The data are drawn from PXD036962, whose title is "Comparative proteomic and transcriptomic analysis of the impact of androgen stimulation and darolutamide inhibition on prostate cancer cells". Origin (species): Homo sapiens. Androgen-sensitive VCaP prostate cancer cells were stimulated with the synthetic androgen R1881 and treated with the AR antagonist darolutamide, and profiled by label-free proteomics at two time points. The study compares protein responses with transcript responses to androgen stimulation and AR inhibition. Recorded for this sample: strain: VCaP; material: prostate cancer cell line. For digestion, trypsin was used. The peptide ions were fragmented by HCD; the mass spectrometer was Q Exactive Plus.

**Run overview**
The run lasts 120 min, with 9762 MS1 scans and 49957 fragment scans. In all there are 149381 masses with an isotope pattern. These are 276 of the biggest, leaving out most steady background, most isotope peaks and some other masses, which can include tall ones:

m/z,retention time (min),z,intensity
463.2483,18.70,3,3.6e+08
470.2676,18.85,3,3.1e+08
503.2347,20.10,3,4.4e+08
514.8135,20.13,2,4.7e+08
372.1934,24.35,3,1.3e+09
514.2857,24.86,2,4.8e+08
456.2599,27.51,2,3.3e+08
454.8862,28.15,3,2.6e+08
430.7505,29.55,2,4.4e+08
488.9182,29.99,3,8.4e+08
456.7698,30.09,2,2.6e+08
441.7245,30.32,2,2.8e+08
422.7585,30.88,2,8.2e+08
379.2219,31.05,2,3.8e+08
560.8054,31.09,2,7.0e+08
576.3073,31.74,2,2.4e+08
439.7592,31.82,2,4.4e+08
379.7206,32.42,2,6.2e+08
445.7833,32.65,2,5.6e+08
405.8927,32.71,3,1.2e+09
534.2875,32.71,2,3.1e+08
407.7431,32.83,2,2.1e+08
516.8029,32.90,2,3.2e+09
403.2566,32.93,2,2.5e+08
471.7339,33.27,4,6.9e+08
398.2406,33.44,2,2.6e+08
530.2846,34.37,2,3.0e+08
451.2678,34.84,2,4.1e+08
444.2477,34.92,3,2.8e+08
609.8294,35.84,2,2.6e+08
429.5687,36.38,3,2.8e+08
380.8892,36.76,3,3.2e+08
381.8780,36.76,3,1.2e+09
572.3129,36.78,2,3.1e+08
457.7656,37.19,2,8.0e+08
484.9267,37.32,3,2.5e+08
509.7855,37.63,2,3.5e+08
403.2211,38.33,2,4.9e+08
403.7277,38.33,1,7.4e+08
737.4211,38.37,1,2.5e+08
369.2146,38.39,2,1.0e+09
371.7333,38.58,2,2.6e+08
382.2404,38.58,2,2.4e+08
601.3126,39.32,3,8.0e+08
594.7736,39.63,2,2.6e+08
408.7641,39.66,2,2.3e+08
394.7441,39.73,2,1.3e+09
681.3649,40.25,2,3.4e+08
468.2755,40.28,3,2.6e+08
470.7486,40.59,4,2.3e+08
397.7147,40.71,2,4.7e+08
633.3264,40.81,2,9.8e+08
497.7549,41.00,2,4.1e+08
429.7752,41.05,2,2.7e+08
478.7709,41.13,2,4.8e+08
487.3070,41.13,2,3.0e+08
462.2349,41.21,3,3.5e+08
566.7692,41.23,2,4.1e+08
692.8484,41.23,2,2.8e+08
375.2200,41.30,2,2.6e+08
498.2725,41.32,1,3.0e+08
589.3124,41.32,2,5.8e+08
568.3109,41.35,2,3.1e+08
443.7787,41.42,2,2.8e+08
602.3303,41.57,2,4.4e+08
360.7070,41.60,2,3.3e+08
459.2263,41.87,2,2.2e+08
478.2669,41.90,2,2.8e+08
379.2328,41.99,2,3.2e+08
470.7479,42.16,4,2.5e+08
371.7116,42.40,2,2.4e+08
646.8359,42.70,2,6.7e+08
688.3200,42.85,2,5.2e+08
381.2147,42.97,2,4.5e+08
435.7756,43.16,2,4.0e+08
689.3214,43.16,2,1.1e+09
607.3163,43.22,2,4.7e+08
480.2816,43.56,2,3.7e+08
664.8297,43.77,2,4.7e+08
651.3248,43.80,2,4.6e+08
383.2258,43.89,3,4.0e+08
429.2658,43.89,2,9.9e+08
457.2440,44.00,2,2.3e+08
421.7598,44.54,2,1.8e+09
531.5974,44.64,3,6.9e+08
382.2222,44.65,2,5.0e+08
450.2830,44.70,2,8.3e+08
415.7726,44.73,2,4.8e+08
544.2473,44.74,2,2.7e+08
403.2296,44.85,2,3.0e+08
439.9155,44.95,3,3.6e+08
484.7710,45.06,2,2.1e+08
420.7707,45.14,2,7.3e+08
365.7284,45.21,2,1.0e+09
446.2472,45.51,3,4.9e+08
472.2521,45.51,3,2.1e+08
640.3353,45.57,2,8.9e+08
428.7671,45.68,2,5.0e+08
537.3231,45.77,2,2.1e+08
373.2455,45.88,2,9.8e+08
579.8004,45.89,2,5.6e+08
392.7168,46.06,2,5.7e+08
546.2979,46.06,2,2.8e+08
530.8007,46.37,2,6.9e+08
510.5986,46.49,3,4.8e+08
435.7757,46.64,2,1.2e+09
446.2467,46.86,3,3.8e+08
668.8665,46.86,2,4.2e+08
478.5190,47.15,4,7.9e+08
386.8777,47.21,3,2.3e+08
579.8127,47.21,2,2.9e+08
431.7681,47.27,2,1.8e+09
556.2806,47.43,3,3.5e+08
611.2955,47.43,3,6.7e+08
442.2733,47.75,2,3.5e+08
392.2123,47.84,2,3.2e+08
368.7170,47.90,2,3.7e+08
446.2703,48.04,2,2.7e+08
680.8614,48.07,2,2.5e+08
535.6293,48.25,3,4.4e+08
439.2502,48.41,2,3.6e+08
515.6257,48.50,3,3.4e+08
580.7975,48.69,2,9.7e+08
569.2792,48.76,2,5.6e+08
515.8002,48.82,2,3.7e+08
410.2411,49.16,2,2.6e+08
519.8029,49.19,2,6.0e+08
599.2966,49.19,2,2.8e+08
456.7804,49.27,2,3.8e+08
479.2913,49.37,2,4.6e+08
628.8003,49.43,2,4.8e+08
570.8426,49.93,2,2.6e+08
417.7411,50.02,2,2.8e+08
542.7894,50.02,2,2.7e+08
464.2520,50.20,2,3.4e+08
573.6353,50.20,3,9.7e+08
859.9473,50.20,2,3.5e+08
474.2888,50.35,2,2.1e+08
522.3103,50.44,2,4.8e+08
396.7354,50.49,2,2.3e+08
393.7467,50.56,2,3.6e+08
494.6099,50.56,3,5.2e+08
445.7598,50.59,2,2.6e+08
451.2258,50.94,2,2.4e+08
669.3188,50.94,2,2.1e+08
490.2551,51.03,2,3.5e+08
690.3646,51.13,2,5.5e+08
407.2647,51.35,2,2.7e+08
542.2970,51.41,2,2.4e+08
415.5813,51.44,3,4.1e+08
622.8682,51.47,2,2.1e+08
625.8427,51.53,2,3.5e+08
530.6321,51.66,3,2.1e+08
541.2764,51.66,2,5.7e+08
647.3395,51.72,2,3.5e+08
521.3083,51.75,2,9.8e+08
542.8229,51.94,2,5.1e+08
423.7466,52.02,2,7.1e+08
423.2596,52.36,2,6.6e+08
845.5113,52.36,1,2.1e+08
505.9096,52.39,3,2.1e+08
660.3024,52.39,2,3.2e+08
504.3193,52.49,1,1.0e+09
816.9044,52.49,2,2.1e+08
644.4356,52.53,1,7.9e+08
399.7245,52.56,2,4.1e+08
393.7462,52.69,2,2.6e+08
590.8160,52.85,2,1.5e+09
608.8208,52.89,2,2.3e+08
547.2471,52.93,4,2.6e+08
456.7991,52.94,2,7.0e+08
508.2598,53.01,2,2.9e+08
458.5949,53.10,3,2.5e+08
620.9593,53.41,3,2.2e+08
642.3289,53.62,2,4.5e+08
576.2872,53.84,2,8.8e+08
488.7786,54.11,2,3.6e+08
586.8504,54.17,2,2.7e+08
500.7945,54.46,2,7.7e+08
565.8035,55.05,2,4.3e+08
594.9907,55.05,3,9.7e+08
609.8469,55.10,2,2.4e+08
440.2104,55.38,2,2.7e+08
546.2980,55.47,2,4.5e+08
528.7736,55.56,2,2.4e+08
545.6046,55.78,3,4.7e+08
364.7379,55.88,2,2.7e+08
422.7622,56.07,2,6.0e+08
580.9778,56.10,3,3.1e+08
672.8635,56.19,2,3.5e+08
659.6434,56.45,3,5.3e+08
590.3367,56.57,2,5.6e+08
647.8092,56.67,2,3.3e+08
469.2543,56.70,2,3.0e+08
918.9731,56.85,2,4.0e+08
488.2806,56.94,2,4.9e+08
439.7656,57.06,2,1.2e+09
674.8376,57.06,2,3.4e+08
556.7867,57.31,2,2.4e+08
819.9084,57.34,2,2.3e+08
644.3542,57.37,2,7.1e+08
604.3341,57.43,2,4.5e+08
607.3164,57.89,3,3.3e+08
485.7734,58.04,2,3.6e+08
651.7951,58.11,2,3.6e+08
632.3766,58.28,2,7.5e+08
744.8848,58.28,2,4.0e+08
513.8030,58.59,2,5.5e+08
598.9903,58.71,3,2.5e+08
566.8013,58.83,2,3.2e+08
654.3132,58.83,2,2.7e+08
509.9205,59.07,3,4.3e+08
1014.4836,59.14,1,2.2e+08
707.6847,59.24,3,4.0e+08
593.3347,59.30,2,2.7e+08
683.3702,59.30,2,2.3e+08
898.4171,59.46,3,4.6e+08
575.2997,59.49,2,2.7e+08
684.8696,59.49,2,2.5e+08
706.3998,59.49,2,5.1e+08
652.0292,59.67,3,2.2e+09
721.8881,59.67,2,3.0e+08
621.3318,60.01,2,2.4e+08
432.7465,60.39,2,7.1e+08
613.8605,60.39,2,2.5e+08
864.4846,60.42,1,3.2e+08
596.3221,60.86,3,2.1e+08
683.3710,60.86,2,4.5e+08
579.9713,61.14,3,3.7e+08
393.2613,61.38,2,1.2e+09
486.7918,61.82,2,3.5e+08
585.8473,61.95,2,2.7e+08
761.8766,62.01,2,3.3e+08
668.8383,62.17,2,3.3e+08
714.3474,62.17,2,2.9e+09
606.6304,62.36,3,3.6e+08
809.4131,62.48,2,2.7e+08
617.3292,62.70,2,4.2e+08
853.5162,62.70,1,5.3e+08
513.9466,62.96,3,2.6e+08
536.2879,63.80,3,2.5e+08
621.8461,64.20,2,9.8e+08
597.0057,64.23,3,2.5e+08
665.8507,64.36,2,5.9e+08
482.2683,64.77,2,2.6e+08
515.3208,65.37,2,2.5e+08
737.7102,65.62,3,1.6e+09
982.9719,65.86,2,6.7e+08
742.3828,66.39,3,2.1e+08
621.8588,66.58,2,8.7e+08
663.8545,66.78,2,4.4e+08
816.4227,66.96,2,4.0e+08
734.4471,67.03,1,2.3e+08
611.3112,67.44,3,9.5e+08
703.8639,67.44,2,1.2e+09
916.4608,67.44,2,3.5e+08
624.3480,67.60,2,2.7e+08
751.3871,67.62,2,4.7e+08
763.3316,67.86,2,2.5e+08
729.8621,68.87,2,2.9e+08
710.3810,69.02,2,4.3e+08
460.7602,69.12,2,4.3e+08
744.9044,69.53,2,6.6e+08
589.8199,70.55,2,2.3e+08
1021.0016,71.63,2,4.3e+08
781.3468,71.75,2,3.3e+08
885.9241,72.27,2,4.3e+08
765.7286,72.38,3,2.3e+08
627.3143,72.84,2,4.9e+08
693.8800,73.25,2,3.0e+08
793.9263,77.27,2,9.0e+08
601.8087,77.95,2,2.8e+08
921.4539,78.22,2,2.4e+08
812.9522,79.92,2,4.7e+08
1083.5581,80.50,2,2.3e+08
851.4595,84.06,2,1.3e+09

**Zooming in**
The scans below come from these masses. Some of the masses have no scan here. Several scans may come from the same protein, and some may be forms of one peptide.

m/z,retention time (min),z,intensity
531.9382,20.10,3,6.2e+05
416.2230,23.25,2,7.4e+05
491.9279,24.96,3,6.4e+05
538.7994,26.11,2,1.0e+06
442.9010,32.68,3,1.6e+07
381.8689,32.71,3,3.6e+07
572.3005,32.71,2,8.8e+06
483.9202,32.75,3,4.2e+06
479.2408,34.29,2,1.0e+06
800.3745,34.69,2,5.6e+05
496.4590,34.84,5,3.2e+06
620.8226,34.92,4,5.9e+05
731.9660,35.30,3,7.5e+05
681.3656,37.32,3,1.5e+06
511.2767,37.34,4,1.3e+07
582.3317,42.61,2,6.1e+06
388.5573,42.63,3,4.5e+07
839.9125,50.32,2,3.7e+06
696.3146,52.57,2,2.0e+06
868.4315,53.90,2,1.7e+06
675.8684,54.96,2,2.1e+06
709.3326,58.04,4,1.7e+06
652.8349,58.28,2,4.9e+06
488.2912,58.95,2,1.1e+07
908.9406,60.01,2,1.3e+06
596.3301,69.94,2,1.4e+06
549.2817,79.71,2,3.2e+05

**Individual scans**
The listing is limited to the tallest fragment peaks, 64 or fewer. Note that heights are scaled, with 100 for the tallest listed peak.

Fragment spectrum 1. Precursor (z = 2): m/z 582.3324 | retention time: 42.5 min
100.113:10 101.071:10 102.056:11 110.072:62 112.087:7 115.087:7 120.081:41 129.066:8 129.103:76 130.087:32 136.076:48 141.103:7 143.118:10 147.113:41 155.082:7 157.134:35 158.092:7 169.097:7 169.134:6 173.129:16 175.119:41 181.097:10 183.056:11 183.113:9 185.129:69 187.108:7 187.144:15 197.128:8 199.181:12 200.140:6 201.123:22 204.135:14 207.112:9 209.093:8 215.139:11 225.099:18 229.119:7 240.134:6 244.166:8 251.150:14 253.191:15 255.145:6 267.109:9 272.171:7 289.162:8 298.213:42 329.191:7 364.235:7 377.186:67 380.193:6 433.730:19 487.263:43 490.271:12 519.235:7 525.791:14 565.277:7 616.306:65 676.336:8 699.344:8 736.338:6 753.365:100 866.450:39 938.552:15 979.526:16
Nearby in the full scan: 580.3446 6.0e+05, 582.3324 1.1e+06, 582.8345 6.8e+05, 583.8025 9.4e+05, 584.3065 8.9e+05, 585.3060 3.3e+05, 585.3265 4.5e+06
Suggested sequence: LALLHEGTGPR (confidence 99%)
From: Structural maintenance of chromosomes protein 3 (SMC3, Q9UQE7)
Peaks accounted for:
* 102.056 = immonium E
* 110.072 = immonium H
* 112.087 = immonium R-NH3
* 155.082 = internal GP
* 157.134 = a(2)
* 158.092 = y(1)-NH3
* 175.119 = y(1)
* 185.129 = b(2)
* 251.150 = internal LH
* 255.145 = y(2)-NH3
* 267.109 = internal HE
* 272.171 = y(2)
* 298.213 = b(3)
* 329.191 = y(3)
* 364.235 = internal LLH
* 377.186 = y(7)++
* 380.193 = internal LHE
* 433.730 = y(8)++
* 487.263 = y(5)
* 490.271 = y(9)++
* 525.791 = y(10)++
* 616.306 = y(6)
* 736.338 = y(7)-NH3
* 753.365 = y(7)
* 866.450 = y(8)
* 979.526 = y(9)

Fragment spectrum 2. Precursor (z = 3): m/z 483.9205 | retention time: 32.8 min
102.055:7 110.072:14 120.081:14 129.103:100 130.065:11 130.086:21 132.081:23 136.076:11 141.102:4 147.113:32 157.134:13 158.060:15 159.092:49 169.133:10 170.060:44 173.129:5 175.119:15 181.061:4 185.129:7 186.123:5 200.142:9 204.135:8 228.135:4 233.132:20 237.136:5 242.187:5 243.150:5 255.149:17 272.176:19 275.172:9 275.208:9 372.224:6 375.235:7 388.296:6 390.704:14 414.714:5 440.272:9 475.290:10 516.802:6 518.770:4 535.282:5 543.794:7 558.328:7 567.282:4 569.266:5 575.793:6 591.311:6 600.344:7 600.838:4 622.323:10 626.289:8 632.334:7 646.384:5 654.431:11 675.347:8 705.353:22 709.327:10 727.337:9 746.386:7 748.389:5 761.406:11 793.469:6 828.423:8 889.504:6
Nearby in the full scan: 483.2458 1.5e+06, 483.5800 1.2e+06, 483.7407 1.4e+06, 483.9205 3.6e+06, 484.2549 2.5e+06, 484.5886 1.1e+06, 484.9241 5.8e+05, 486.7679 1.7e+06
Suggested sequence: WLNM[Oxidation]KDEELKK (confidence 99%)
From: Utrophin (UTRN, P46939)
Peaks accounted for:
* 102.055 = immonium E
* 129.103 = y(1)-H2O
* 130.086 = y(1)-NH3
* 147.113 = y(1)
* 159.092 = immonium W
* 272.176 = a(2)
* 275.208 = y(2)
* 388.296 = y(3)
* 518.770 = y(8)++
* 543.794 = y(9)-CH4SO++
* 567.282 = y(9)-NH3++
* 575.793 = y(9)++
* 632.334 = y(10)++
* 646.384 = y(5)
* 761.406 = y(6)
* 889.504 = y(7)

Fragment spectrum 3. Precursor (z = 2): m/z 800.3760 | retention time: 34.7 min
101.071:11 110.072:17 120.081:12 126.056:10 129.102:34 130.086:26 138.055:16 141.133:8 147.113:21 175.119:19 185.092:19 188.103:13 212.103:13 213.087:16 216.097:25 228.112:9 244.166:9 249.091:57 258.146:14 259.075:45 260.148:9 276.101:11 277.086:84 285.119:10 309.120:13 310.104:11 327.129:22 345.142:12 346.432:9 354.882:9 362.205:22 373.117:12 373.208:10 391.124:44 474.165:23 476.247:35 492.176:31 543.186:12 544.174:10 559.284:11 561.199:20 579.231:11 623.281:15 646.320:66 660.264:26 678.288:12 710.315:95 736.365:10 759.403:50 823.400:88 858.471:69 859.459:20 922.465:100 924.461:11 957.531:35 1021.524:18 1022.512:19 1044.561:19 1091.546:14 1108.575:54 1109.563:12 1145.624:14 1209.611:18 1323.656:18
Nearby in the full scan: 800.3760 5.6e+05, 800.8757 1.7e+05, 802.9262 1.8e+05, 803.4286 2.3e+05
Suggested sequence: M[Oxidation]ENTSVVLSM[Oxidation]NSQK (confidence 99%)
From: Bridge-like lipid transfer protein family member 2 (BLTP2, Q14667)
Peaks accounted for:
* 101.071 = immonium Q
* 129.102 = y(1)-H2O
* 130.086 = y(1)-NH3
* 147.113 = y(1)
* 188.103 = internal NT-CO
* 213.087 = b(2)-CH4SO
* 216.097 = internal NT
* 249.091 = a(2)
* 258.146 = y(2)-NH3
* 259.075 = b(2)-H2O
* 277.086 = b(2)
* 327.129 = b(3)-CH4SO
* 345.142 = internal ENT
* 362.205 = y(3)
* 373.117 = b(3)-H2O
* 391.124 = b(3)
* 474.165 = b(4)-H2O
* 476.247 = y(4)
* 492.176 = b(4)
* 559.284 = y(5)-CH4SO
* 561.199 = b(5)-H2O
* 623.281 = y(5)
* 646.320 = y(6)-CH4SO
* 660.264 = b(6)-H2O
* 678.288 = b(6)
* 710.315 = y(6)
* 759.403 = y(7)-CH4SO
* 823.400 = y(7)
* 858.471 = y(8)-CH4SO
* 922.465 = y(8)
* 957.531 = y(9)-CH4SO
* 1021.524 = y(9)
* 1091.546 = y(10)-NH3
* 1108.575 = y(10)
* 1145.624 = y(11)-CH4SO
* 1209.611 = y(11)
* 1323.656 = y(12)

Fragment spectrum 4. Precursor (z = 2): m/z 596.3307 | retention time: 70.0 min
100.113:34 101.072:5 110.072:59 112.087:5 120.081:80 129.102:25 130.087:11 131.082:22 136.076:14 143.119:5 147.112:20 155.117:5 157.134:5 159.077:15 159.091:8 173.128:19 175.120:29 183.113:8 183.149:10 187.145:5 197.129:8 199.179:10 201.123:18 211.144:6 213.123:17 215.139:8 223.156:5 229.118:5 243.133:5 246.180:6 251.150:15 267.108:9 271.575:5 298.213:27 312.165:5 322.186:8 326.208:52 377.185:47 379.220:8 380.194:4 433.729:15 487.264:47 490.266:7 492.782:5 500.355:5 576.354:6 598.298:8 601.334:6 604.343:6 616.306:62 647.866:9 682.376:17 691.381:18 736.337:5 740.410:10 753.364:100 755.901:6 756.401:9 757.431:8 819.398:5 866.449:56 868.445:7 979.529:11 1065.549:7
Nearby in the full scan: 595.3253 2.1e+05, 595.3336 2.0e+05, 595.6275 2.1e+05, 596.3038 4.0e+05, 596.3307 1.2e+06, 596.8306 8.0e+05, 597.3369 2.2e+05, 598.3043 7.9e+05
Against scan 1, the neutral mass is about 28.00 Da heavier. Shared peaks include that scan's y(5), y(6), y(7), y(7)++, y(8), y(8)++, y(9) and y(9)++. Moved by the same mass: that scan's b(2) to 213.123, b(3) to 326.208.
Suggested sequence: [Formyl]-LALLHEGTGPR (confidence 90%)
From: Structural maintenance of chromosomes protein 3 (SMC3, Q9UQE7)
Peaks accounted for:
* 110.072 = immonium H
* 112.087 = immonium R-NH3
* 131.082 = internal GT-CO
* 159.077 = internal GT
* 175.120 = y(1)
* 213.123 = b(2)
* 223.156 = internal LH-CO
* 251.150 = internal LH
* 267.108 = internal HE
* 298.213 = a(3)
* 312.165 = y(3)-NH3
* 326.208 = b(3)
* 377.185 = y(7)++
* 380.194 = internal LHE
* 433.729 = y(8)++
* 487.264 = y(5)
* 490.266 = y(9)++
* 576.354 = b(5)
* 598.298 = y(6)-H2O
* 616.306 = y(6)
* 736.337 = y(7)-NH3
* 753.364 = y(7)
* 866.449 = y(8)
* 979.529 = y(9)

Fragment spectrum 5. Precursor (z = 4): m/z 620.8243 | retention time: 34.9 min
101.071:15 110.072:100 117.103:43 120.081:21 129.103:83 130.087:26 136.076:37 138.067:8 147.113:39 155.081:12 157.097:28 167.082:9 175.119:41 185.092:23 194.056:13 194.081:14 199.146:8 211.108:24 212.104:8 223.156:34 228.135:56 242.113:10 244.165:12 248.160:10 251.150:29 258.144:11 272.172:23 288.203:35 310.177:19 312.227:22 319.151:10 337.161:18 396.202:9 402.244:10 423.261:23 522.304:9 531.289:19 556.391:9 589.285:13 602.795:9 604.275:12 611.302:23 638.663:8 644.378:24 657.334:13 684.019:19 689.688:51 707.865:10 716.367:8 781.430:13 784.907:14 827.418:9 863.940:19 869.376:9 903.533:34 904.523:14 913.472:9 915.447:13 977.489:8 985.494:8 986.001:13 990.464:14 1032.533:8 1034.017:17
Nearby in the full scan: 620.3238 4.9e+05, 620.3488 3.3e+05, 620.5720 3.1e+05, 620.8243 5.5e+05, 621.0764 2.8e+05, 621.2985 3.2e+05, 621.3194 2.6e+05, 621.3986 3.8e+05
Suggested sequence: VQPSPGSVGTHQLASGGHHIEVQR picked at isotope +2 (confidence 99%)
From: PHD finger protein 12 (PHF12, Q96QT6)
Peaks accounted for:
* 101.071 = immonium Q
* 110.072 = immonium H
* 175.119 = y(1)
* 211.108 = b(2)-NH3
* 228.135 = b(2)
* 242.113 = internal SPG
* 258.144 = internal VGT
* 402.244 = y(3)
* 531.289 = y(4)
* 644.378 = y(5)
* 657.334 = y(19)+++
* 689.688 = y(20)+++
* 707.865 = y(13)-NH3++
* 716.367 = y(13)++
* 781.430 = y(6)
* 784.907 = y(14)++
* 863.940 = y(16)++
* 913.472 = y(17)++
* 985.494 = y(19)++
* 986.001 = y(19)++ iso1
* 1032.533 = y(9)
* 1034.017 = y(20)++

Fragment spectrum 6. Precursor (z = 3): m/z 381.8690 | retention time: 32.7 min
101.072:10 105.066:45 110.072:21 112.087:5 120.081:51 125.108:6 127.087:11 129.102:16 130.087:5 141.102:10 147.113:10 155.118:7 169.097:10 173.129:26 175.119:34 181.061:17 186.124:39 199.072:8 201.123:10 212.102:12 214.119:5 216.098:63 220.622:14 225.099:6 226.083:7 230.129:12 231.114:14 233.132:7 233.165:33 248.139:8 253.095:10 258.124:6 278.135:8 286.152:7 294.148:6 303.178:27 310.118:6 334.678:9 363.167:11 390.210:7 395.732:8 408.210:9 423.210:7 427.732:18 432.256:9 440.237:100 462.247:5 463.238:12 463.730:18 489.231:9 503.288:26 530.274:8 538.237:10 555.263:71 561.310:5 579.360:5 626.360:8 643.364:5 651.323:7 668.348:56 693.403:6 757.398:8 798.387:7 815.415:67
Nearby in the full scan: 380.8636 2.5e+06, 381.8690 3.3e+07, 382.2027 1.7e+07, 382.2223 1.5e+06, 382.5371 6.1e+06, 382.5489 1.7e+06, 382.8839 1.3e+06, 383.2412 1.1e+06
Suggested sequence: LSQFIDHQR (confidence 99%)
From: Zinc finger protein 615 (ZNF615, Q8N8J6)
Peaks accounted for:
* 101.072 = immonium Q
* 110.072 = immonium H
* 112.087 = immonium R-NH3
* 120.081 = immonium F
* 173.129 = a(2)
* 175.119 = y(1)
* 201.123 = b(2)
* 216.098 = internal SQ
* 220.622 = y(3)++
* 225.099 = internal DH-CO
* 253.095 = internal DH
* 278.135 = y(4)++
* 286.152 = y(2)-NH3
* 303.178 = y(2)
* 334.678 = y(5)++
* 363.167 = internal SQF
* 408.210 = y(6)++
* 423.210 = y(3)-NH3
* 440.237 = y(3)
* 463.238 = y(7)-H2O++
* 463.730 = y(7)-NH3++
* 538.237 = y(4)-NH3
* 555.263 = y(4)
* 651.323 = y(5)-NH3
* 668.348 = y(5)
* 798.387 = y(6)-NH3
* 815.415 = y(6)

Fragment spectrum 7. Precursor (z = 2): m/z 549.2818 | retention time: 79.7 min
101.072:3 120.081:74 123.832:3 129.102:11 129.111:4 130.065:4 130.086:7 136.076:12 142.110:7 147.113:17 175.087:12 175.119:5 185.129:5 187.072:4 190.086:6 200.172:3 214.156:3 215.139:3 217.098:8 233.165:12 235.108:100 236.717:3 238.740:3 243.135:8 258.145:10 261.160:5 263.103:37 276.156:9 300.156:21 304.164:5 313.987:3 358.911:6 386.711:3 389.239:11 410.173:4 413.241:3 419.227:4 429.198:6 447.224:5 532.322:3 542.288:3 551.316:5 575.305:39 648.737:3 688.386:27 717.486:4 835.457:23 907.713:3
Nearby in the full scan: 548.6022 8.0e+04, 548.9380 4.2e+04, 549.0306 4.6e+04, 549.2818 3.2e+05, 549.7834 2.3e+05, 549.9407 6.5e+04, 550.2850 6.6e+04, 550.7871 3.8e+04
Suggested sequence: DFFLGELEK (confidence 99%)
From: Triple functional domain protein (TRIO, O75962)
Peaks accounted for:
* 120.081 = immonium F
* 129.102 = y(1)-H2O
* 130.086 = y(1)-NH3
* 147.113 = y(1)
* 187.072 = internal GE
* 215.139 = internal EL-CO
* 233.165 = internal FL-CO
* 235.108 = a(2)
* 243.135 = internal EL
* 258.145 = y(2)-H2O
* 261.160 = internal FL
* 263.103 = b(2)
* 276.156 = y(2)
* 300.156 = internal LGE
* 389.239 = y(3)
* 410.173 = b(3)
* 413.241 = internal LGEL
* 429.198 = internal GELE
* 447.224 = internal FLGE
* 575.305 = y(5)
* 688.386 = y(6)
* 835.457 = y(7)

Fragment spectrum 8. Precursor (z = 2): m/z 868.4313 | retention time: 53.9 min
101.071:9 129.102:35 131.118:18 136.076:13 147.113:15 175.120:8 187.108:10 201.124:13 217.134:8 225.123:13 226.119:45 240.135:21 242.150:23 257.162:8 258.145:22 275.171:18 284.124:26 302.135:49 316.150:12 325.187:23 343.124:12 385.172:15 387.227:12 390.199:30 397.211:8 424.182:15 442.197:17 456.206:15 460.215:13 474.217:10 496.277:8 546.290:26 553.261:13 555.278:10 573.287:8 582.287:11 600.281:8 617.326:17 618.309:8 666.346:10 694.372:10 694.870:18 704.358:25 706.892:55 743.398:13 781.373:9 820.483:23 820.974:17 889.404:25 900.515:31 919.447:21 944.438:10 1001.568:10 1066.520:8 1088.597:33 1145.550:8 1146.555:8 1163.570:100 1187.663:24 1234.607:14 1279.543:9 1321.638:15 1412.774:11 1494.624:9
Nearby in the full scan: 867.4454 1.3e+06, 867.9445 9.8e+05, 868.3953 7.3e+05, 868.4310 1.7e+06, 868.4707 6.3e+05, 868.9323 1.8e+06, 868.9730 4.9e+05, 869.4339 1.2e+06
Suggested sequence: VSDLSAPFSQSAGVDQK (confidence 99%)
From: Bridge-like lipid transfer protein family member 2 (BLTP2, Q14667)
Peaks accounted for:
* 101.071 = immonium Q
* 129.102 = y(1)-H2O
* 147.113 = y(1)
* 187.108 = b(2)
* 257.162 = y(2)-H2O
* 258.145 = y(2)-NH3
* 275.171 = y(2)
* 284.124 = b(3)-H2O
* 302.135 = b(3)
* 316.150 = internal SDL
* 390.199 = y(3)
* 397.211 = b(4)-H2O
* 546.290 = y(5)
* 555.278 = b(6)-H2O
* 573.287 = b(6)
* 582.287 = y(11)++
* 617.326 = y(6)
* 704.358 = y(7)
* 919.447 = y(9)
* 1066.520 = y(10)
* 1145.550 = y(11)-H2O
* 1146.555 = y(11)-H2O iso1
* 1163.570 = y(11)
* 1234.607 = y(12)
* 1321.638 = y(13)

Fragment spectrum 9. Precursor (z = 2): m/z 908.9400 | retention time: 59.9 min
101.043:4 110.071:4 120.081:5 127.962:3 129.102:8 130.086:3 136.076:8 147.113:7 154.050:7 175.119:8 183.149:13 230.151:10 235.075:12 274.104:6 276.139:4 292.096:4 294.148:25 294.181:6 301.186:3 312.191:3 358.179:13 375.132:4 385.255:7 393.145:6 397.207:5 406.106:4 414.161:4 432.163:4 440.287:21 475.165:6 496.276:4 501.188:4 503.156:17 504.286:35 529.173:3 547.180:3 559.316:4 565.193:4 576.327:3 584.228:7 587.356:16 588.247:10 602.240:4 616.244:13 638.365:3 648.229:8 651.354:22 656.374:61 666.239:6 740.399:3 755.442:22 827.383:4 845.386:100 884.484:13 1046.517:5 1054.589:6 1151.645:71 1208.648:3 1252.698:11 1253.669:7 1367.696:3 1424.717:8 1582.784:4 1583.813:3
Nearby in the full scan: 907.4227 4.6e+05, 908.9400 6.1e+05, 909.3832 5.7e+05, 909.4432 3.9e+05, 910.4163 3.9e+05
Suggested sequence: SM[Oxidation]GTGDTPGLEVPSSPLR (confidence 99%)
From: Zinc finger C3HC-type protein 1 (ZC3HC1, Q86WB0)
Peaks accounted for:
* 175.119 = y(1)
* 235.075 = b(2)
* 274.104 = internal TGD
* 292.096 = b(3)
* 375.132 = b(4)-H2O
* 385.255 = y(3)
* 393.145 = b(4)
* 397.207 = internal PGLE
* 496.276 = internal PGLEV
* 547.180 = b(6)-H2O
* 559.316 = y(5)
* 565.193 = b(6)
* 576.327 = y(11)++
* 602.240 = b(7)-CH4SO
* 638.365 = y(6)-H2O
* 648.229 = b(7)-H2O
* 656.374 = y(6)
* 666.239 = b(7)
* 755.442 = y(7)
* 884.484 = y(8)
* 1054.589 = y(10)
* 1151.645 = y(11)
* 1252.698 = y(12)

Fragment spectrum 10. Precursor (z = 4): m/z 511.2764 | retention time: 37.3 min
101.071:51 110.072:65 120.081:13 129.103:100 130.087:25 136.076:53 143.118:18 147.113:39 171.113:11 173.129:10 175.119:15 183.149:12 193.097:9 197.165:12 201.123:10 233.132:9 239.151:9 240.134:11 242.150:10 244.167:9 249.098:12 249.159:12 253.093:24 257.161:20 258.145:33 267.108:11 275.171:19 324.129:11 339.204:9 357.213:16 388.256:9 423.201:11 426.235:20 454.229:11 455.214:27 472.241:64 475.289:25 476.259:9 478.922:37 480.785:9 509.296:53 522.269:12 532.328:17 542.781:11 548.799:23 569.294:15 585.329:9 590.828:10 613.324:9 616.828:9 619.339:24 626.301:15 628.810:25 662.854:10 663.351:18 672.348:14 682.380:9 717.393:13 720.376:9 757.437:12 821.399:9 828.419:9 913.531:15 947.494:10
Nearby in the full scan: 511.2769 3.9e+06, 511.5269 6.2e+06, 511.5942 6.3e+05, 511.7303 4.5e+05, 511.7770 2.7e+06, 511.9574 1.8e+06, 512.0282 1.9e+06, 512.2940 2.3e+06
Suggested sequence: KIDDPLQHHLQNQSIQK (confidence 99%)
From: Zinc finger protein 615 (ZNF615, Q8N8J6)
Peaks accounted for:
* 101.071 = immonium Q
* 110.072 = immonium H
* 129.103 = y(1)-H2O
* 130.087 = y(1)-NH3
* 147.113 = y(1)
* 257.161 = y(2)-H2O
* 258.145 = y(2)-NH3
* 275.171 = y(2)
* 339.204 = b(3)-H2O
* 357.213 = b(3)
* 388.256 = y(3)
* 454.229 = b(4)-H2O
* 455.214 = b(4)-NH3
* 472.241 = b(4)
* 475.289 = y(4)
* 476.259 = internal PLQH
* 542.781 = b(9)++
* 569.294 = b(5)
* 613.324 = internal PLQHH
* 616.828 = y(10)++
* 663.351 = b(11)++
* 672.348 = y(11)-NH3++
* 682.380 = b(6)
* 717.393 = y(6)
* 720.376 = b(12)++
* 828.419 = y(7)-NH3
* 947.494 = b(8)
Probable co-eluting peptide: DHAVVVGVYRPPPK, charge 3, m/z 511.96; its peaks: y(2) 244.167, b(2) 253.093, b(3) 324.129, b(4) 423.201, b(5) 522.269, y(6) 757.437, y(8) 913.531

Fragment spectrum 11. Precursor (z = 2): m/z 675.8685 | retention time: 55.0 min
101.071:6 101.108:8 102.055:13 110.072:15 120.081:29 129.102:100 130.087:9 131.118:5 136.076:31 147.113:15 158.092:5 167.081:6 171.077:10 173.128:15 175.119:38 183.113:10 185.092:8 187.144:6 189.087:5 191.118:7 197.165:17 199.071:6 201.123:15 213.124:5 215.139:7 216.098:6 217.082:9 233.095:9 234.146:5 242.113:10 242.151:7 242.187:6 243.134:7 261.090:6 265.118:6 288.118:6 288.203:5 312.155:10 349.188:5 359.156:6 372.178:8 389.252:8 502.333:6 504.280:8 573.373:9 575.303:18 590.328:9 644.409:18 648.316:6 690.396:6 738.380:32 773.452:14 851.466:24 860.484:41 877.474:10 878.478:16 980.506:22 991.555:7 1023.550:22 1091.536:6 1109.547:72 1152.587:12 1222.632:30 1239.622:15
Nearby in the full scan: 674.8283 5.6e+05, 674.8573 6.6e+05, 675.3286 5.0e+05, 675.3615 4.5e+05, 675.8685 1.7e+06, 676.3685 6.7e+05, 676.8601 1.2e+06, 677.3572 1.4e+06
Suggested sequence: KIEELYASLER (confidence 99%)
From: Bridge-like lipid transfer protein family member 2 (BLTP2, Q14667)
Peaks accounted for:
* 101.108 = a(1)
* 102.055 = immonium E
* 136.076 = immonium Y
* 158.092 = y(1)-NH3
* 175.119 = y(1)
* 242.187 = b(2)
* 372.178 = internal IEE
* 504.280 = y(4)
* 738.380 = y(6)
* 851.466 = y(7)
* 980.506 = y(8)
* 1091.536 = y(9)-H2O
* 1109.547 = y(9)
* 1222.632 = y(10)

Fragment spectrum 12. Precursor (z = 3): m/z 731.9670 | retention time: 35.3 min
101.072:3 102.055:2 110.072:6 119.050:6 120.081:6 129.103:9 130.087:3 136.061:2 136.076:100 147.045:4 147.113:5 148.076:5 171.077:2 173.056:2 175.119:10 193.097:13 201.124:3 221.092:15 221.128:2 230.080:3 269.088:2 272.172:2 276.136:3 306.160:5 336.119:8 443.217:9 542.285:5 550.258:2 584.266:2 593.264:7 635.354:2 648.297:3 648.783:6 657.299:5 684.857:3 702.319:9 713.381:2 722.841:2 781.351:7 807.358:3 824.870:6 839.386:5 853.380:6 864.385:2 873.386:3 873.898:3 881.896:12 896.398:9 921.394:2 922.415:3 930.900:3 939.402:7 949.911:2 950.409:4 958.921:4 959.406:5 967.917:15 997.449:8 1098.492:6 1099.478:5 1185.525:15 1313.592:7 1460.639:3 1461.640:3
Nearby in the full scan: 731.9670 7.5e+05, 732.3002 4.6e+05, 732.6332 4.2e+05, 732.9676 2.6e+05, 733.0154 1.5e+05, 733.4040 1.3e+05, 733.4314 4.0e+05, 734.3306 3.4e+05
Suggested sequence: not identified

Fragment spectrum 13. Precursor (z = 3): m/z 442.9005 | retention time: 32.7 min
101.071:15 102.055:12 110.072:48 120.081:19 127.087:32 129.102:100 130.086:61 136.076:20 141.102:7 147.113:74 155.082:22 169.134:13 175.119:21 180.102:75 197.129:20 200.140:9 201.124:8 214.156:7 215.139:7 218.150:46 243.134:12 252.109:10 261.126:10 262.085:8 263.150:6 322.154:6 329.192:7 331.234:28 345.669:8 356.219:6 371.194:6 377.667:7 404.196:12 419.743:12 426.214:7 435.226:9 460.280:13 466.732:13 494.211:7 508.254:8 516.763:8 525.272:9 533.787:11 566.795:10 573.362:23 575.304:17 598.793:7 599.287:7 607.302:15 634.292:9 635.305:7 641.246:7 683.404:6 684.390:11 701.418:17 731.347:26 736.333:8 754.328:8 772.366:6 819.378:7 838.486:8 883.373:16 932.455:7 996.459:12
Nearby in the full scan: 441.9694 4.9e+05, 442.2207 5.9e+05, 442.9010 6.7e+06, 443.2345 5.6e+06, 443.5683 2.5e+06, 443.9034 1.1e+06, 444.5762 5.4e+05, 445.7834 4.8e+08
Suggested sequence: LM[Oxidation]NNHQLELAK (confidence 99%)
From: Isoform 2 of UDP-N-acetylglucosamine transferase subunit ALG13 (ALG13, Q9NP73-2) (or a close relative)
Peaks accounted for:
* 101.071 = immonium Q
* 102.055 = immonium E
* 110.072 = immonium H
* 129.102 = y(1)-H2O
* 130.086 = y(1)-NH3
* 147.113 = y(1)
* 197.129 = b(2)-CH4SO
* 200.140 = y(2)-H2O
* 201.124 = y(2)-NH3
* 215.139 = internal LE-CO
* 218.150 = y(2)
* 243.134 = internal LE
* 252.109 = internal NH
* 261.126 = b(2)
* 262.085 = internal M[Oxidation]N
* 331.234 = y(3)
* 356.219 = internal LEL
* 371.194 = internal QLE
* 377.667 = b(6)++
* 419.743 = y(7)++
* 460.280 = y(4)
* 494.211 = internal NNHQ
* 508.254 = internal HQLE
* 525.272 = y(9)-NH3++
* 533.787 = y(9)++
* 573.362 = y(5)
* 575.304 = y(10)-CH4SO++
* 598.793 = y(10)-NH3++
* 607.302 = y(10)++
* 683.404 = y(6)-H2O
* 684.390 = y(6)-NH3
* 701.418 = y(6)
* 754.328 = b(6)
* 838.486 = y(7)
* 932.455 = b(8)-CH4SO
* 996.459 = b(8)

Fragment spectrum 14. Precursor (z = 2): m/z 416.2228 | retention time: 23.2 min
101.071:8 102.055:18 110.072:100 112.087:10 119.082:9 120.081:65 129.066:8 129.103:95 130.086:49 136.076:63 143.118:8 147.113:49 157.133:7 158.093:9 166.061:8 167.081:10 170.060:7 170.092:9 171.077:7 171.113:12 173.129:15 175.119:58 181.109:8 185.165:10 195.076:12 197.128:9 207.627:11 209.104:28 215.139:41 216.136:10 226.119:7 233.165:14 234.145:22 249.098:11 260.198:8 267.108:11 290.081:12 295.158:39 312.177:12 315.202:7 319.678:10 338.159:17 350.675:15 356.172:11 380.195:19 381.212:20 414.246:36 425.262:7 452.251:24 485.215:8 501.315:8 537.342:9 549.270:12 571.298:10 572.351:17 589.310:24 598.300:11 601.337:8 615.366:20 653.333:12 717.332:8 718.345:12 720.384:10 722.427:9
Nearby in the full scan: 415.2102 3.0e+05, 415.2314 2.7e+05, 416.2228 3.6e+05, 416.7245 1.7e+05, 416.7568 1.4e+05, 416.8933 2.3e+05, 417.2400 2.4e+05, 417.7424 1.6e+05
Suggested sequence: LEHAFSK (confidence 99%)
From: Utrophin (UTRN, P46939)
Peaks accounted for:
* 102.055 = immonium E
* 110.072 = immonium H
* 120.081 = immonium F
* 129.103 = y(1)-H2O
* 130.086 = y(1)-NH3
* 147.113 = y(1)
* 181.109 = internal HA-CO
* 209.104 = internal HA
* 215.139 = a(2)
* 216.136 = y(2)-H2O
* 226.119 = b(4)++
* 234.145 = y(2)
* 249.098 = internal EH-H2O
* 267.108 = internal EH
* 295.158 = y(5)++
* 350.675 = y(6)-H2O++
* 356.172 = internal HAF
* 380.195 = b(3)
* 381.212 = y(3)
* 452.251 = y(4)
* 485.215 = internal EHAF
* 571.298 = y(5)-H2O
* 589.310 = y(5)
* 598.300 = b(5)
* 718.345 = y(6)

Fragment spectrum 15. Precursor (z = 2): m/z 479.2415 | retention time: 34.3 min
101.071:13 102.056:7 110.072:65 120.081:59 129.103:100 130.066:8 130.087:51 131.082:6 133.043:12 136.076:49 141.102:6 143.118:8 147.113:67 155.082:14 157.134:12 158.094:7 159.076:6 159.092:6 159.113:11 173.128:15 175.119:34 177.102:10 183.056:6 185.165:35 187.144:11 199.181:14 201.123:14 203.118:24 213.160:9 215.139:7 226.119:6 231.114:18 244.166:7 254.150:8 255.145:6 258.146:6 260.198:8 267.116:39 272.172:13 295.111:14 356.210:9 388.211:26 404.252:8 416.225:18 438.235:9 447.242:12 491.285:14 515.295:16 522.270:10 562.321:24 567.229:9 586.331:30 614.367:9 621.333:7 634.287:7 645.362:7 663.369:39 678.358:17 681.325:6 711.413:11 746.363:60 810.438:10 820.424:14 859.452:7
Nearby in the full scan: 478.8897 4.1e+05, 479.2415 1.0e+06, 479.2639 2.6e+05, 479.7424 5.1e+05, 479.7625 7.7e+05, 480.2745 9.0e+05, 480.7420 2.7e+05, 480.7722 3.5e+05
Suggested sequence: M[Oxidation]FTASSGIK (confidence 99%)
From: Serine/threonine-protein kinase TBK1 (TBK1, Q9UHD2)
Peaks accounted for:
* 120.081 = immonium F
* 129.103 = y(1)-H2O
* 130.087 = y(1)-NH3
* 147.113 = y(1)
* 231.114 = b(2)-CH4SO
* 258.146 = internal SGI
* 260.198 = y(2)
* 267.116 = a(2)
* 295.111 = b(2)
* 404.252 = y(4)
* 447.242 = precursor-CH4SO++
* 491.285 = y(5)
* 562.321 = y(6)
* 634.287 = b(7)-CH4SO
* 645.362 = y(7)-H2O
* 663.369 = y(7)
* 810.438 = y(8)

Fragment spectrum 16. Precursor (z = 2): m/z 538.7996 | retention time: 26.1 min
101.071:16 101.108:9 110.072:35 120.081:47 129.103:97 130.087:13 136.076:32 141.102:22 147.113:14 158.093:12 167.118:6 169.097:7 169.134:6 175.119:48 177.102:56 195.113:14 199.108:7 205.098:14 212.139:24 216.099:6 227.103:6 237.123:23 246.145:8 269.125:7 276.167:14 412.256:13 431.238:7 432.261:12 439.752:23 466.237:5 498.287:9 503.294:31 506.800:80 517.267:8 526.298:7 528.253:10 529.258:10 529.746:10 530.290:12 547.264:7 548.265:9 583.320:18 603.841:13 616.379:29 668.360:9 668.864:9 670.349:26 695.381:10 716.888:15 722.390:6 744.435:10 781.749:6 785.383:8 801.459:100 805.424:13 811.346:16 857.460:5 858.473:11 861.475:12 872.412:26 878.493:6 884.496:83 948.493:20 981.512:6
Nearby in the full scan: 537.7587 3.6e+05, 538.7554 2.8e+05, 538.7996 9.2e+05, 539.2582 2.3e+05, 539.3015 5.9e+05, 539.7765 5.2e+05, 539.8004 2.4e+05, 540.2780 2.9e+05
Suggested sequence: KM[Oxidation]GQLASGIR (confidence 99%)
From: Utrophin (UTRN, P46939)
Peaks accounted for:
* 101.071 = immonium Q
* 101.108 = a(1)
* 158.093 = y(1)-NH3
* 175.119 = y(1)
* 212.139 = b(2)-CH4SO
* 216.099 = internal ASG
* 432.261 = y(4)
* 466.237 = y(9)-NH3++
* 503.294 = y(5)
* 506.800 = precursor-CH4SO++
* 530.290 = precursor-NH3++
* 616.379 = y(6)
* 744.435 = y(7)
* 801.459 = y(8)
* 884.496 = y(9)-CH4SO
* 948.493 = y(9)

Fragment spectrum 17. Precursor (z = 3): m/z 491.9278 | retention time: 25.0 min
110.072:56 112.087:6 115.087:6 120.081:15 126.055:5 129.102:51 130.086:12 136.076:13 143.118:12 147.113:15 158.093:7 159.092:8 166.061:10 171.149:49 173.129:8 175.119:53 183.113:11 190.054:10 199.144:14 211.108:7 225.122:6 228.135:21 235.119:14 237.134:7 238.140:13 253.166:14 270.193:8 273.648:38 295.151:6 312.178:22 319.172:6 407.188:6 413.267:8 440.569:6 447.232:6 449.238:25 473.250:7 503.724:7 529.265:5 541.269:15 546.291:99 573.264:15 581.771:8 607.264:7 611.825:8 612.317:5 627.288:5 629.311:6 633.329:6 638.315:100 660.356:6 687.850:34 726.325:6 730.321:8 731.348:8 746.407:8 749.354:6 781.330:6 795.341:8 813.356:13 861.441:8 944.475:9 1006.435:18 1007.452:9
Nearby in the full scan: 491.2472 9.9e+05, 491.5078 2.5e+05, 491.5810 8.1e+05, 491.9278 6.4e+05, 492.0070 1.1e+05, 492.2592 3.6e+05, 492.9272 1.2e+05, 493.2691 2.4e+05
Suggested sequence: VVLRPQSSC[Carbamidomethyl]QSGR (confidence 99%)
From: Bridge-like lipid transfer protein family member 2 (BLTP2, Q14667)
Peaks accounted for:
* 112.087 = immonium R-NH3
* 158.093 = y(1)-NH3
* 171.149 = a(2)
* 175.119 = y(1)
* 199.144 = b(2)
* 319.172 = y(3)
* 447.232 = y(4)
* 503.724 = y(9)++
* 573.264 = y(10)-NH3++
* 581.771 = y(10)++
* 607.264 = y(5)
* 629.311 = y(11)-H2O++
* 638.315 = y(11)++
* 687.850 = y(12)++
* 781.330 = y(7)
* 1006.435 = y(9)
Probable co-eluting peptide: LNVHM[Oxidation]DSIPHHR, charge 3, m/z 491.25; its peaks: b(2) 228.135, y(2) 312.178, y(3) 449.238, y(4) 546.291, b(6) 726.325, y(6) 746.407, b(7) 813.356

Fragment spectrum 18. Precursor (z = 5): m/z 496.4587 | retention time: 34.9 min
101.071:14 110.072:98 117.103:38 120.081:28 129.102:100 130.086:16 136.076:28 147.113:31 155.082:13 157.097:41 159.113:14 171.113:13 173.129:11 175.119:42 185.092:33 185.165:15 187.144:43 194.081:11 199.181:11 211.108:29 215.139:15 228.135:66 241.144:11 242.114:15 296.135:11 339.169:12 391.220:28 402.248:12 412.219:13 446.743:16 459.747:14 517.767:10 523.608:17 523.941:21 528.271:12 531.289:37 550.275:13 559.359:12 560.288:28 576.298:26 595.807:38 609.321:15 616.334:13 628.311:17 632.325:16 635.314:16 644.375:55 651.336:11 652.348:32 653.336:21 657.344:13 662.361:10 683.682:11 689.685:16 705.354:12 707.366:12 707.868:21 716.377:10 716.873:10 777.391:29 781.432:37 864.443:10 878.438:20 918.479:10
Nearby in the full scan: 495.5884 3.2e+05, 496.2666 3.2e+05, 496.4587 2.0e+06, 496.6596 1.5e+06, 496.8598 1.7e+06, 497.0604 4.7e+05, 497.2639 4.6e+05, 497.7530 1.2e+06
Suggested sequence: VQPSPGSVGTHQLASGGHHIEVQR (confidence 99%)
From: PHD finger protein 12 (PHF12, Q96QT6)
Peaks accounted for:
* 101.071 = immonium Q
* 110.072 = immonium H
* 129.102 = internal VG-CO
* 155.082 = internal PG
* 157.097 = internal VG
* 175.119 = y(1)
* 185.092 = internal PS
* 211.108 = b(2)-NH3
* 228.135 = b(2)
* 242.114 = internal SPG
* 296.135 = internal GTH
* 339.169 = internal PSPG
* 391.220 = y(6)++
* 402.248 = y(3)
* 412.219 = b(4)
* 459.747 = y(7)++
* 523.608 = y(14)+++
* 523.941 = y(14)+++ iso1
* 531.289 = y(4)
* 560.288 = y(10)++
* 576.298 = y(16)+++
* 595.807 = y(11)++
* 609.321 = y(17)+++
* 635.314 = b(7)-H2O
* 644.375 = y(5)
* 652.348 = y(12)++
* 657.344 = y(19)+++
* 689.685 = y(20)+++
* 707.366 = y(13)-H2O++
* 707.868 = y(13)-NH3++
* 716.377 = y(13)++
* 716.873 = y(13)++ iso1
* 781.432 = y(6)

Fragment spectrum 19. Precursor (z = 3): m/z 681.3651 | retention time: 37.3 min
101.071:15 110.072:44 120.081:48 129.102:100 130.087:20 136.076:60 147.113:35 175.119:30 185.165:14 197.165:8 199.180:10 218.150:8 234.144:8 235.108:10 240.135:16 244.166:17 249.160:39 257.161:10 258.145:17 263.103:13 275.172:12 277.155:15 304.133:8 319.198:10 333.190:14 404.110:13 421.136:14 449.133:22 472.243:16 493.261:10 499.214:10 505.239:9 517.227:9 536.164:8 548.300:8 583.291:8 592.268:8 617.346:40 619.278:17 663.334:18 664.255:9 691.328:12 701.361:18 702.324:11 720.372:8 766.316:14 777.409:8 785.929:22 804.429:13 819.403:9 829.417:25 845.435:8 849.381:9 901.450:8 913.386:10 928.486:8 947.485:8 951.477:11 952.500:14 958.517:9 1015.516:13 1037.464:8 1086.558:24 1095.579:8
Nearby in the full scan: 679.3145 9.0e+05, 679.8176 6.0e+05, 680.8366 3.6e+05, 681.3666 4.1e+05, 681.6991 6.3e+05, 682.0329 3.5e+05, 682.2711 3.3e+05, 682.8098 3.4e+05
The same neutral mass as scan 10, in a different charge state and at about the same time. Shared peaks include scan 10's b(4), b(8), b(12)++, y(1) and y(2).
Suggested sequence: KIDDPLQHHLQNQSIQK (confidence 90%)
From: Zinc finger protein 615 (ZNF615, Q8N8J6)
Peaks accounted for:
* 101.071 = immonium Q
* 110.072 = immonium H
* 129.102 = y(1)-H2O
* 130.087 = y(1)-NH3
* 147.113 = y(1)
* 257.161 = y(2)-H2O
* 258.145 = y(2)-NH3
* 275.172 = y(2)
* 472.243 = b(4)
* 548.300 = y(9)++
* 720.372 = b(12)++
* 777.409 = y(13)-NH3++
* 785.929 = y(13)++
* 819.403 = b(14)-NH3++
* 845.435 = y(7)
* 947.485 = b(8)
* 958.517 = y(8)
* 1095.579 = y(9)
Probable co-eluting peptide: YIASVQGSTPSPR, charge 2, m/z 681.85; its peaks: y(1) 175.119, b(2) 277.155, y(7) 701.361, y(8) 829.417, y(9) 928.486, y(10) 1015.516, y(11) 1086.558

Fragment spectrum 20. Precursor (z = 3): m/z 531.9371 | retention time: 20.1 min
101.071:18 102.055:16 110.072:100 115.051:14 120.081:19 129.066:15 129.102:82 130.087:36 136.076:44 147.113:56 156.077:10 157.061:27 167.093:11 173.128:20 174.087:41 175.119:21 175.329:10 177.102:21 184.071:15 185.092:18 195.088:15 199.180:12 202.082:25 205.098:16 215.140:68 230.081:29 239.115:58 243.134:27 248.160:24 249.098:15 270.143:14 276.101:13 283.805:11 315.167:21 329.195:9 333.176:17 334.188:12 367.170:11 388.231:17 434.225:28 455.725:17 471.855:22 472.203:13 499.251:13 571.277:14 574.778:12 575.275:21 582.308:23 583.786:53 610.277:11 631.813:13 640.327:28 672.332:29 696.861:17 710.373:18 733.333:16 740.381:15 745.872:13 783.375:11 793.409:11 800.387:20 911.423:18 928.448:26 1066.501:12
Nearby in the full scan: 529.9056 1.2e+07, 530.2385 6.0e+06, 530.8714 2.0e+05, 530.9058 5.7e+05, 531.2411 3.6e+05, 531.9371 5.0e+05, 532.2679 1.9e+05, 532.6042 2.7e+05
Suggested sequence: NSLITHQQTHTGEK (confidence 99%)
From: Zinc finger protein 615 (ZNF615, Q8N8J6)
Peaks accounted for:
* 101.071 = immonium Q
* 102.055 = immonium E
* 110.072 = immonium H
* 129.102 = y(1)-H2O
* 130.087 = y(1)-NH3
* 147.113 = y(1)
* 167.093 = y(3)++
* 174.087 = a(2)
* 184.071 = b(2)-H2O
* 202.082 = b(2)
* 215.140 = internal IT
* 239.115 = internal TH
* 315.167 = b(3)
* 333.176 = y(3)
* 367.170 = internal THQ
* 434.225 = y(4)
* 455.725 = y(8)-H2O++
* 571.277 = y(5)
* 574.778 = y(10)-H2O++
* 575.275 = y(10)-NH3++
* 583.786 = y(10)++
* 631.813 = y(11)-NH3++
* 640.327 = y(11)++
* 672.332 = y(6)
* 696.861 = y(12)++
* 740.381 = y(13)++
* 800.387 = y(7)
* 911.423 = y(8)-NH3
* 928.448 = y(8)

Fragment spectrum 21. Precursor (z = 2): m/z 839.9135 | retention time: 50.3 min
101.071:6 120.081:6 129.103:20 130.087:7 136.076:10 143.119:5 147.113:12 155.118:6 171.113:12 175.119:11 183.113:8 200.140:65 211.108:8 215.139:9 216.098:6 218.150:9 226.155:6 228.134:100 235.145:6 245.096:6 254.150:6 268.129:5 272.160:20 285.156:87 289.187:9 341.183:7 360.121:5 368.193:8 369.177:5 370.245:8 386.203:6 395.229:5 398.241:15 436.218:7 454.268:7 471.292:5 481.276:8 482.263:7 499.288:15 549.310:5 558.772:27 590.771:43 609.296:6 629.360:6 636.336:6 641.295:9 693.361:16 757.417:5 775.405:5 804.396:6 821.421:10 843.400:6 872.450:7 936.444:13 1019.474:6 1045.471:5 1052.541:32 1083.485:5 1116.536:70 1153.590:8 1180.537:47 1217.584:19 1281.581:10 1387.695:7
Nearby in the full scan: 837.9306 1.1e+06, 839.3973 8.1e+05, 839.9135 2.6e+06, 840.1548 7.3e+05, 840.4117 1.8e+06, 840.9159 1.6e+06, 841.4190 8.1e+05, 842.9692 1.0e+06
Suggested sequence: NLGLTPM[Oxidation]DQGSLM[Oxidation]AAK (confidence 99%)
From: Metalloreductase STEAP4 (STEAP4, Q687X5)
Peaks accounted for:
* 101.071 = immonium Q
* 129.103 = y(1)-H2O
* 130.087 = y(1)-NH3
* 143.119 = internal LG-CO
* 147.113 = y(1)
* 171.113 = internal LG
* 200.140 = a(2)
* 211.108 = b(2)-NH3
* 215.139 = internal LT
* 218.150 = y(2)
* 228.134 = b(2)
* 245.096 = internal PM[Oxidation]
* 268.129 = b(3)-NH3
* 272.160 = y(3)-NH3
* 285.156 = b(3)
* 289.187 = y(3)
* 360.121 = internal PM[Oxidation]D
* 370.245 = a(4)
* 386.203 = internal QGSL
* 398.241 = b(4)
* 471.292 = a(5)
* 481.276 = b(5)-H2O
* 482.263 = b(5)-NH3
* 499.288 = b(5)
* 549.310 = y(5)
* 558.772 = y(11)-CH4SO++
* 590.771 = y(11)++
* 609.296 = y(12)-CH4SO++
* 629.360 = y(7)-CH4SO
* 636.336 = y(6)
* 641.295 = y(12)++
* 693.361 = y(7)
* 757.417 = y(8)-CH4SO
* 804.396 = y(8)-NH3
* 821.421 = y(8)
* 872.450 = y(9)-CH4SO
* 936.444 = y(9)
* 1083.485 = y(10)
* 1116.536 = y(11)-CH4SO
* 1180.537 = y(11)
* 1217.584 = y(12)-CH4SO
* 1281.581 = y(12)
* 1387.695 = y(14)-CH4SO

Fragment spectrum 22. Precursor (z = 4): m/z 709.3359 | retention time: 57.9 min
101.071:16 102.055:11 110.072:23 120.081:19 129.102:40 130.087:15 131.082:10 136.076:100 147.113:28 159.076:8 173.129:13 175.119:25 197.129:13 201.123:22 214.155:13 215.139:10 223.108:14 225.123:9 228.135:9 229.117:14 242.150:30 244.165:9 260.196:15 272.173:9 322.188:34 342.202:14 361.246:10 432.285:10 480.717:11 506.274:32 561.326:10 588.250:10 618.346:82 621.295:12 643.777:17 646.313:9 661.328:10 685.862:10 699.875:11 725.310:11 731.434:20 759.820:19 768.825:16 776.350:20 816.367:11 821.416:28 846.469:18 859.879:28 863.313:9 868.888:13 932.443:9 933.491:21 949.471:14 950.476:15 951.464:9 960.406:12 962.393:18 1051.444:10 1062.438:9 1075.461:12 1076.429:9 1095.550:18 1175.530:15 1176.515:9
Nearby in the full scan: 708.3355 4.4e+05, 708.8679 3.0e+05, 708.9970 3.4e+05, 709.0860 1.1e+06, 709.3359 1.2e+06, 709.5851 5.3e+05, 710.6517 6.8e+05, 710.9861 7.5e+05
Suggested sequence: GPEHNTLNNDGHYSISYSDLGEATLK picked at isotope +2 (confidence 99%)
From: Triple functional domain protein (TRIO, O75962)
Peaks accounted for:
* 102.055 = immonium E
* 110.072 = immonium H
* 129.102 = y(1)-H2O
* 130.087 = y(1)-NH3
* 136.076 = immonium Y
* 147.113 = y(1)
* 173.129 = internal SI-CO
* 197.129 = internal TL-H2O
* 201.123 = internal SI
* 215.139 = internal TL
* 228.135 = internal LN
* 229.117 = internal DL
* 260.196 = y(2)
* 361.246 = y(3)
* 432.285 = y(4)
* 480.717 = b(9)-NH3++
* 561.326 = y(5)
* 618.346 = y(6)
* 643.777 = b(12)++
* 725.310 = b(13)++
* 731.434 = y(7)
* 759.820 = b(14)-H2O++
* 768.825 = b(14)++
* 816.367 = b(15)-H2O++
* 846.469 = y(8)
* 859.879 = b(16)-H2O++
* 868.888 = b(16)++
* 933.491 = y(9)
* 960.406 = b(9)-NH3
* 1051.444 = b(19)++
* 1075.461 = b(10)-NH3

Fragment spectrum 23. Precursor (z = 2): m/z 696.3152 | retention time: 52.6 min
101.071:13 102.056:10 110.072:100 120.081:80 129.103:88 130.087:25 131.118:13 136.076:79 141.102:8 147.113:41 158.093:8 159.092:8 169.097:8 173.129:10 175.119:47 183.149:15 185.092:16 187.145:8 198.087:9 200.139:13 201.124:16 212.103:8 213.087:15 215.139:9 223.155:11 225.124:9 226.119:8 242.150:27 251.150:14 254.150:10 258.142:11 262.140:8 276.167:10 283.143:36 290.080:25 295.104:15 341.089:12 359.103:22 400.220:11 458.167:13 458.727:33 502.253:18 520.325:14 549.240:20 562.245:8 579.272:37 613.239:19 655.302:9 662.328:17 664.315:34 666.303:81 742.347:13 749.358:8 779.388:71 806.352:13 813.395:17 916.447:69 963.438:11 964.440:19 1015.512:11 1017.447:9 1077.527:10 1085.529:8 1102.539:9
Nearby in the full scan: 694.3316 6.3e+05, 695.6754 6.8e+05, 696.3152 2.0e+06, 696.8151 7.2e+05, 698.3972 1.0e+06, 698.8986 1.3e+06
Suggested sequence: [Formyl]-NM[Oxidation]SVHLSPC[Carbamidomethyl]FR (confidence 90%)
From: Small ribosomal subunit protein uS17 (RPS11, P62280)
Peaks accounted for:
* 110.072 = immonium H
* 120.081 = immonium F
* 158.093 = y(1)-NH3
* 173.129 = internal LS-CO
* 175.119 = y(1)
* 185.092 = internal SP
* 201.124 = internal LS
* 223.155 = internal HL-CO
* 251.150 = internal HL
* 290.080 = b(2)
* 359.103 = b(3)-H2O
* 458.167 = b(4)-H2O
* 458.727 = y(7)++
* 549.240 = b(5)-CH4SO
* 562.245 = y(4)-NH3
* 579.272 = y(4)
* 613.239 = b(5)
* 662.328 = b(6)-CH4SO
* 664.315 = precursor-CH4SO++
* 666.303 = y(5)
* 749.358 = b(7)-CH4SO
* 779.388 = y(6)
* 916.447 = y(7)
* 1015.512 = y(8)
* 1085.529 = y(9)-NH3
* 1102.539 = y(9)

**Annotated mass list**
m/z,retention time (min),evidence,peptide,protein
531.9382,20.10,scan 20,NSLITHQQTHTGEK,ZNF615
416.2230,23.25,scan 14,LEHAFSK,UTRN
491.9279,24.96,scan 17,VVLRPQSSC[Carbamidomethyl]QSGR,BLTP2
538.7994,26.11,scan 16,KM[Oxidation]GQLASGIR,UTRN
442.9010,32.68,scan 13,LM[Oxidation]NNHQLELAK,ALG13 (or a close relative)
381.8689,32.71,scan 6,LSQFIDHQR,ZNF615
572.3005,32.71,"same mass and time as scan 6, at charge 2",LSQFIDHQR,ZNF615
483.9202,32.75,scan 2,WLNM[Oxidation]KDEELKK,UTRN
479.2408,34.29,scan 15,M[Oxidation]FTASSGIK,TBK1
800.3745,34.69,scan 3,M[Oxidation]ENTSVVLSM[Oxidation]NSQK,BLTP2
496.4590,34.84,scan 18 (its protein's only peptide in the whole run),VQPSPGSVGTHQLASGGHHIEVQR,PHF12 (rests on one peptide)
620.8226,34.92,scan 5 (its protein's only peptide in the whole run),VQPSPGSVGTHQLASGGHHIEVQR picked at isotope +2,PHF12 (rests on one peptide)
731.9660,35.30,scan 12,unknown,-
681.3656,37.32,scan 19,KIDDPLQHHLQNQSIQK,ZNF615
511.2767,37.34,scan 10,KIDDPLQHHLQNQSIQK,ZNF615
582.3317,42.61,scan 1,LALLHEGTGPR,SMC3
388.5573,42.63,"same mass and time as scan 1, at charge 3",LALLHEGTGPR,SMC3
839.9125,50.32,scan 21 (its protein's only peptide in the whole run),NLGLTPM[Oxidation]DQGSLM[Oxidation]AAK,STEAP4 (rests on one peptide)
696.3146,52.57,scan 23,[Formyl]-NM[Oxidation]SVHLSPC[Carbamidomethyl]FR,RPS11
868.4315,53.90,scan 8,VSDLSAPFSQSAGVDQK,BLTP2
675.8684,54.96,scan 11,KIEELYASLER,BLTP2
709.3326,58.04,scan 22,GPEHNTLNNDGHYSISYSDLGEATLK picked at isotope +2,TRIO
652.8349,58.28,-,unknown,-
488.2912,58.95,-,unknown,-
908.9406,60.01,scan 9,SM[Oxidation]GTGDTPGLEVPSSPLR,ZC3HC1
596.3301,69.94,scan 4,[Formyl]-LALLHEGTGPR,SMC3
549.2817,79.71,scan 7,DFFLGELEK,TRIO

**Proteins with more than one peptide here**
- Scans 2, 14 and 16: 3 peptides of Utrophin (UTRN, P46939). These scans cover residues 211-217, 1855-1864 and 2574-2584 of its 3433 residues.
- Scans 3, 8, 11 and 17: 4 peptides of Bridge-like lipid transfer protein family member 2 (BLTP2, Q14667). These scans cover residues 102-118, 283-296, 930-940 and 1971-1983 of its 2235 residues.
- Scans 6, 10, 19 and 20: 3 peptides of Zinc finger protein 615 (ZNF615, Q8N8J6). These scans cover residues 83-99, 216-224 and 385-398 of its 731 residues.
- Scans 7 and 22: 2 peptides of Triple functional domain protein (TRIO, O75962). These scans cover residues 2028-2036 and 2720-2745 of its 3097 residues.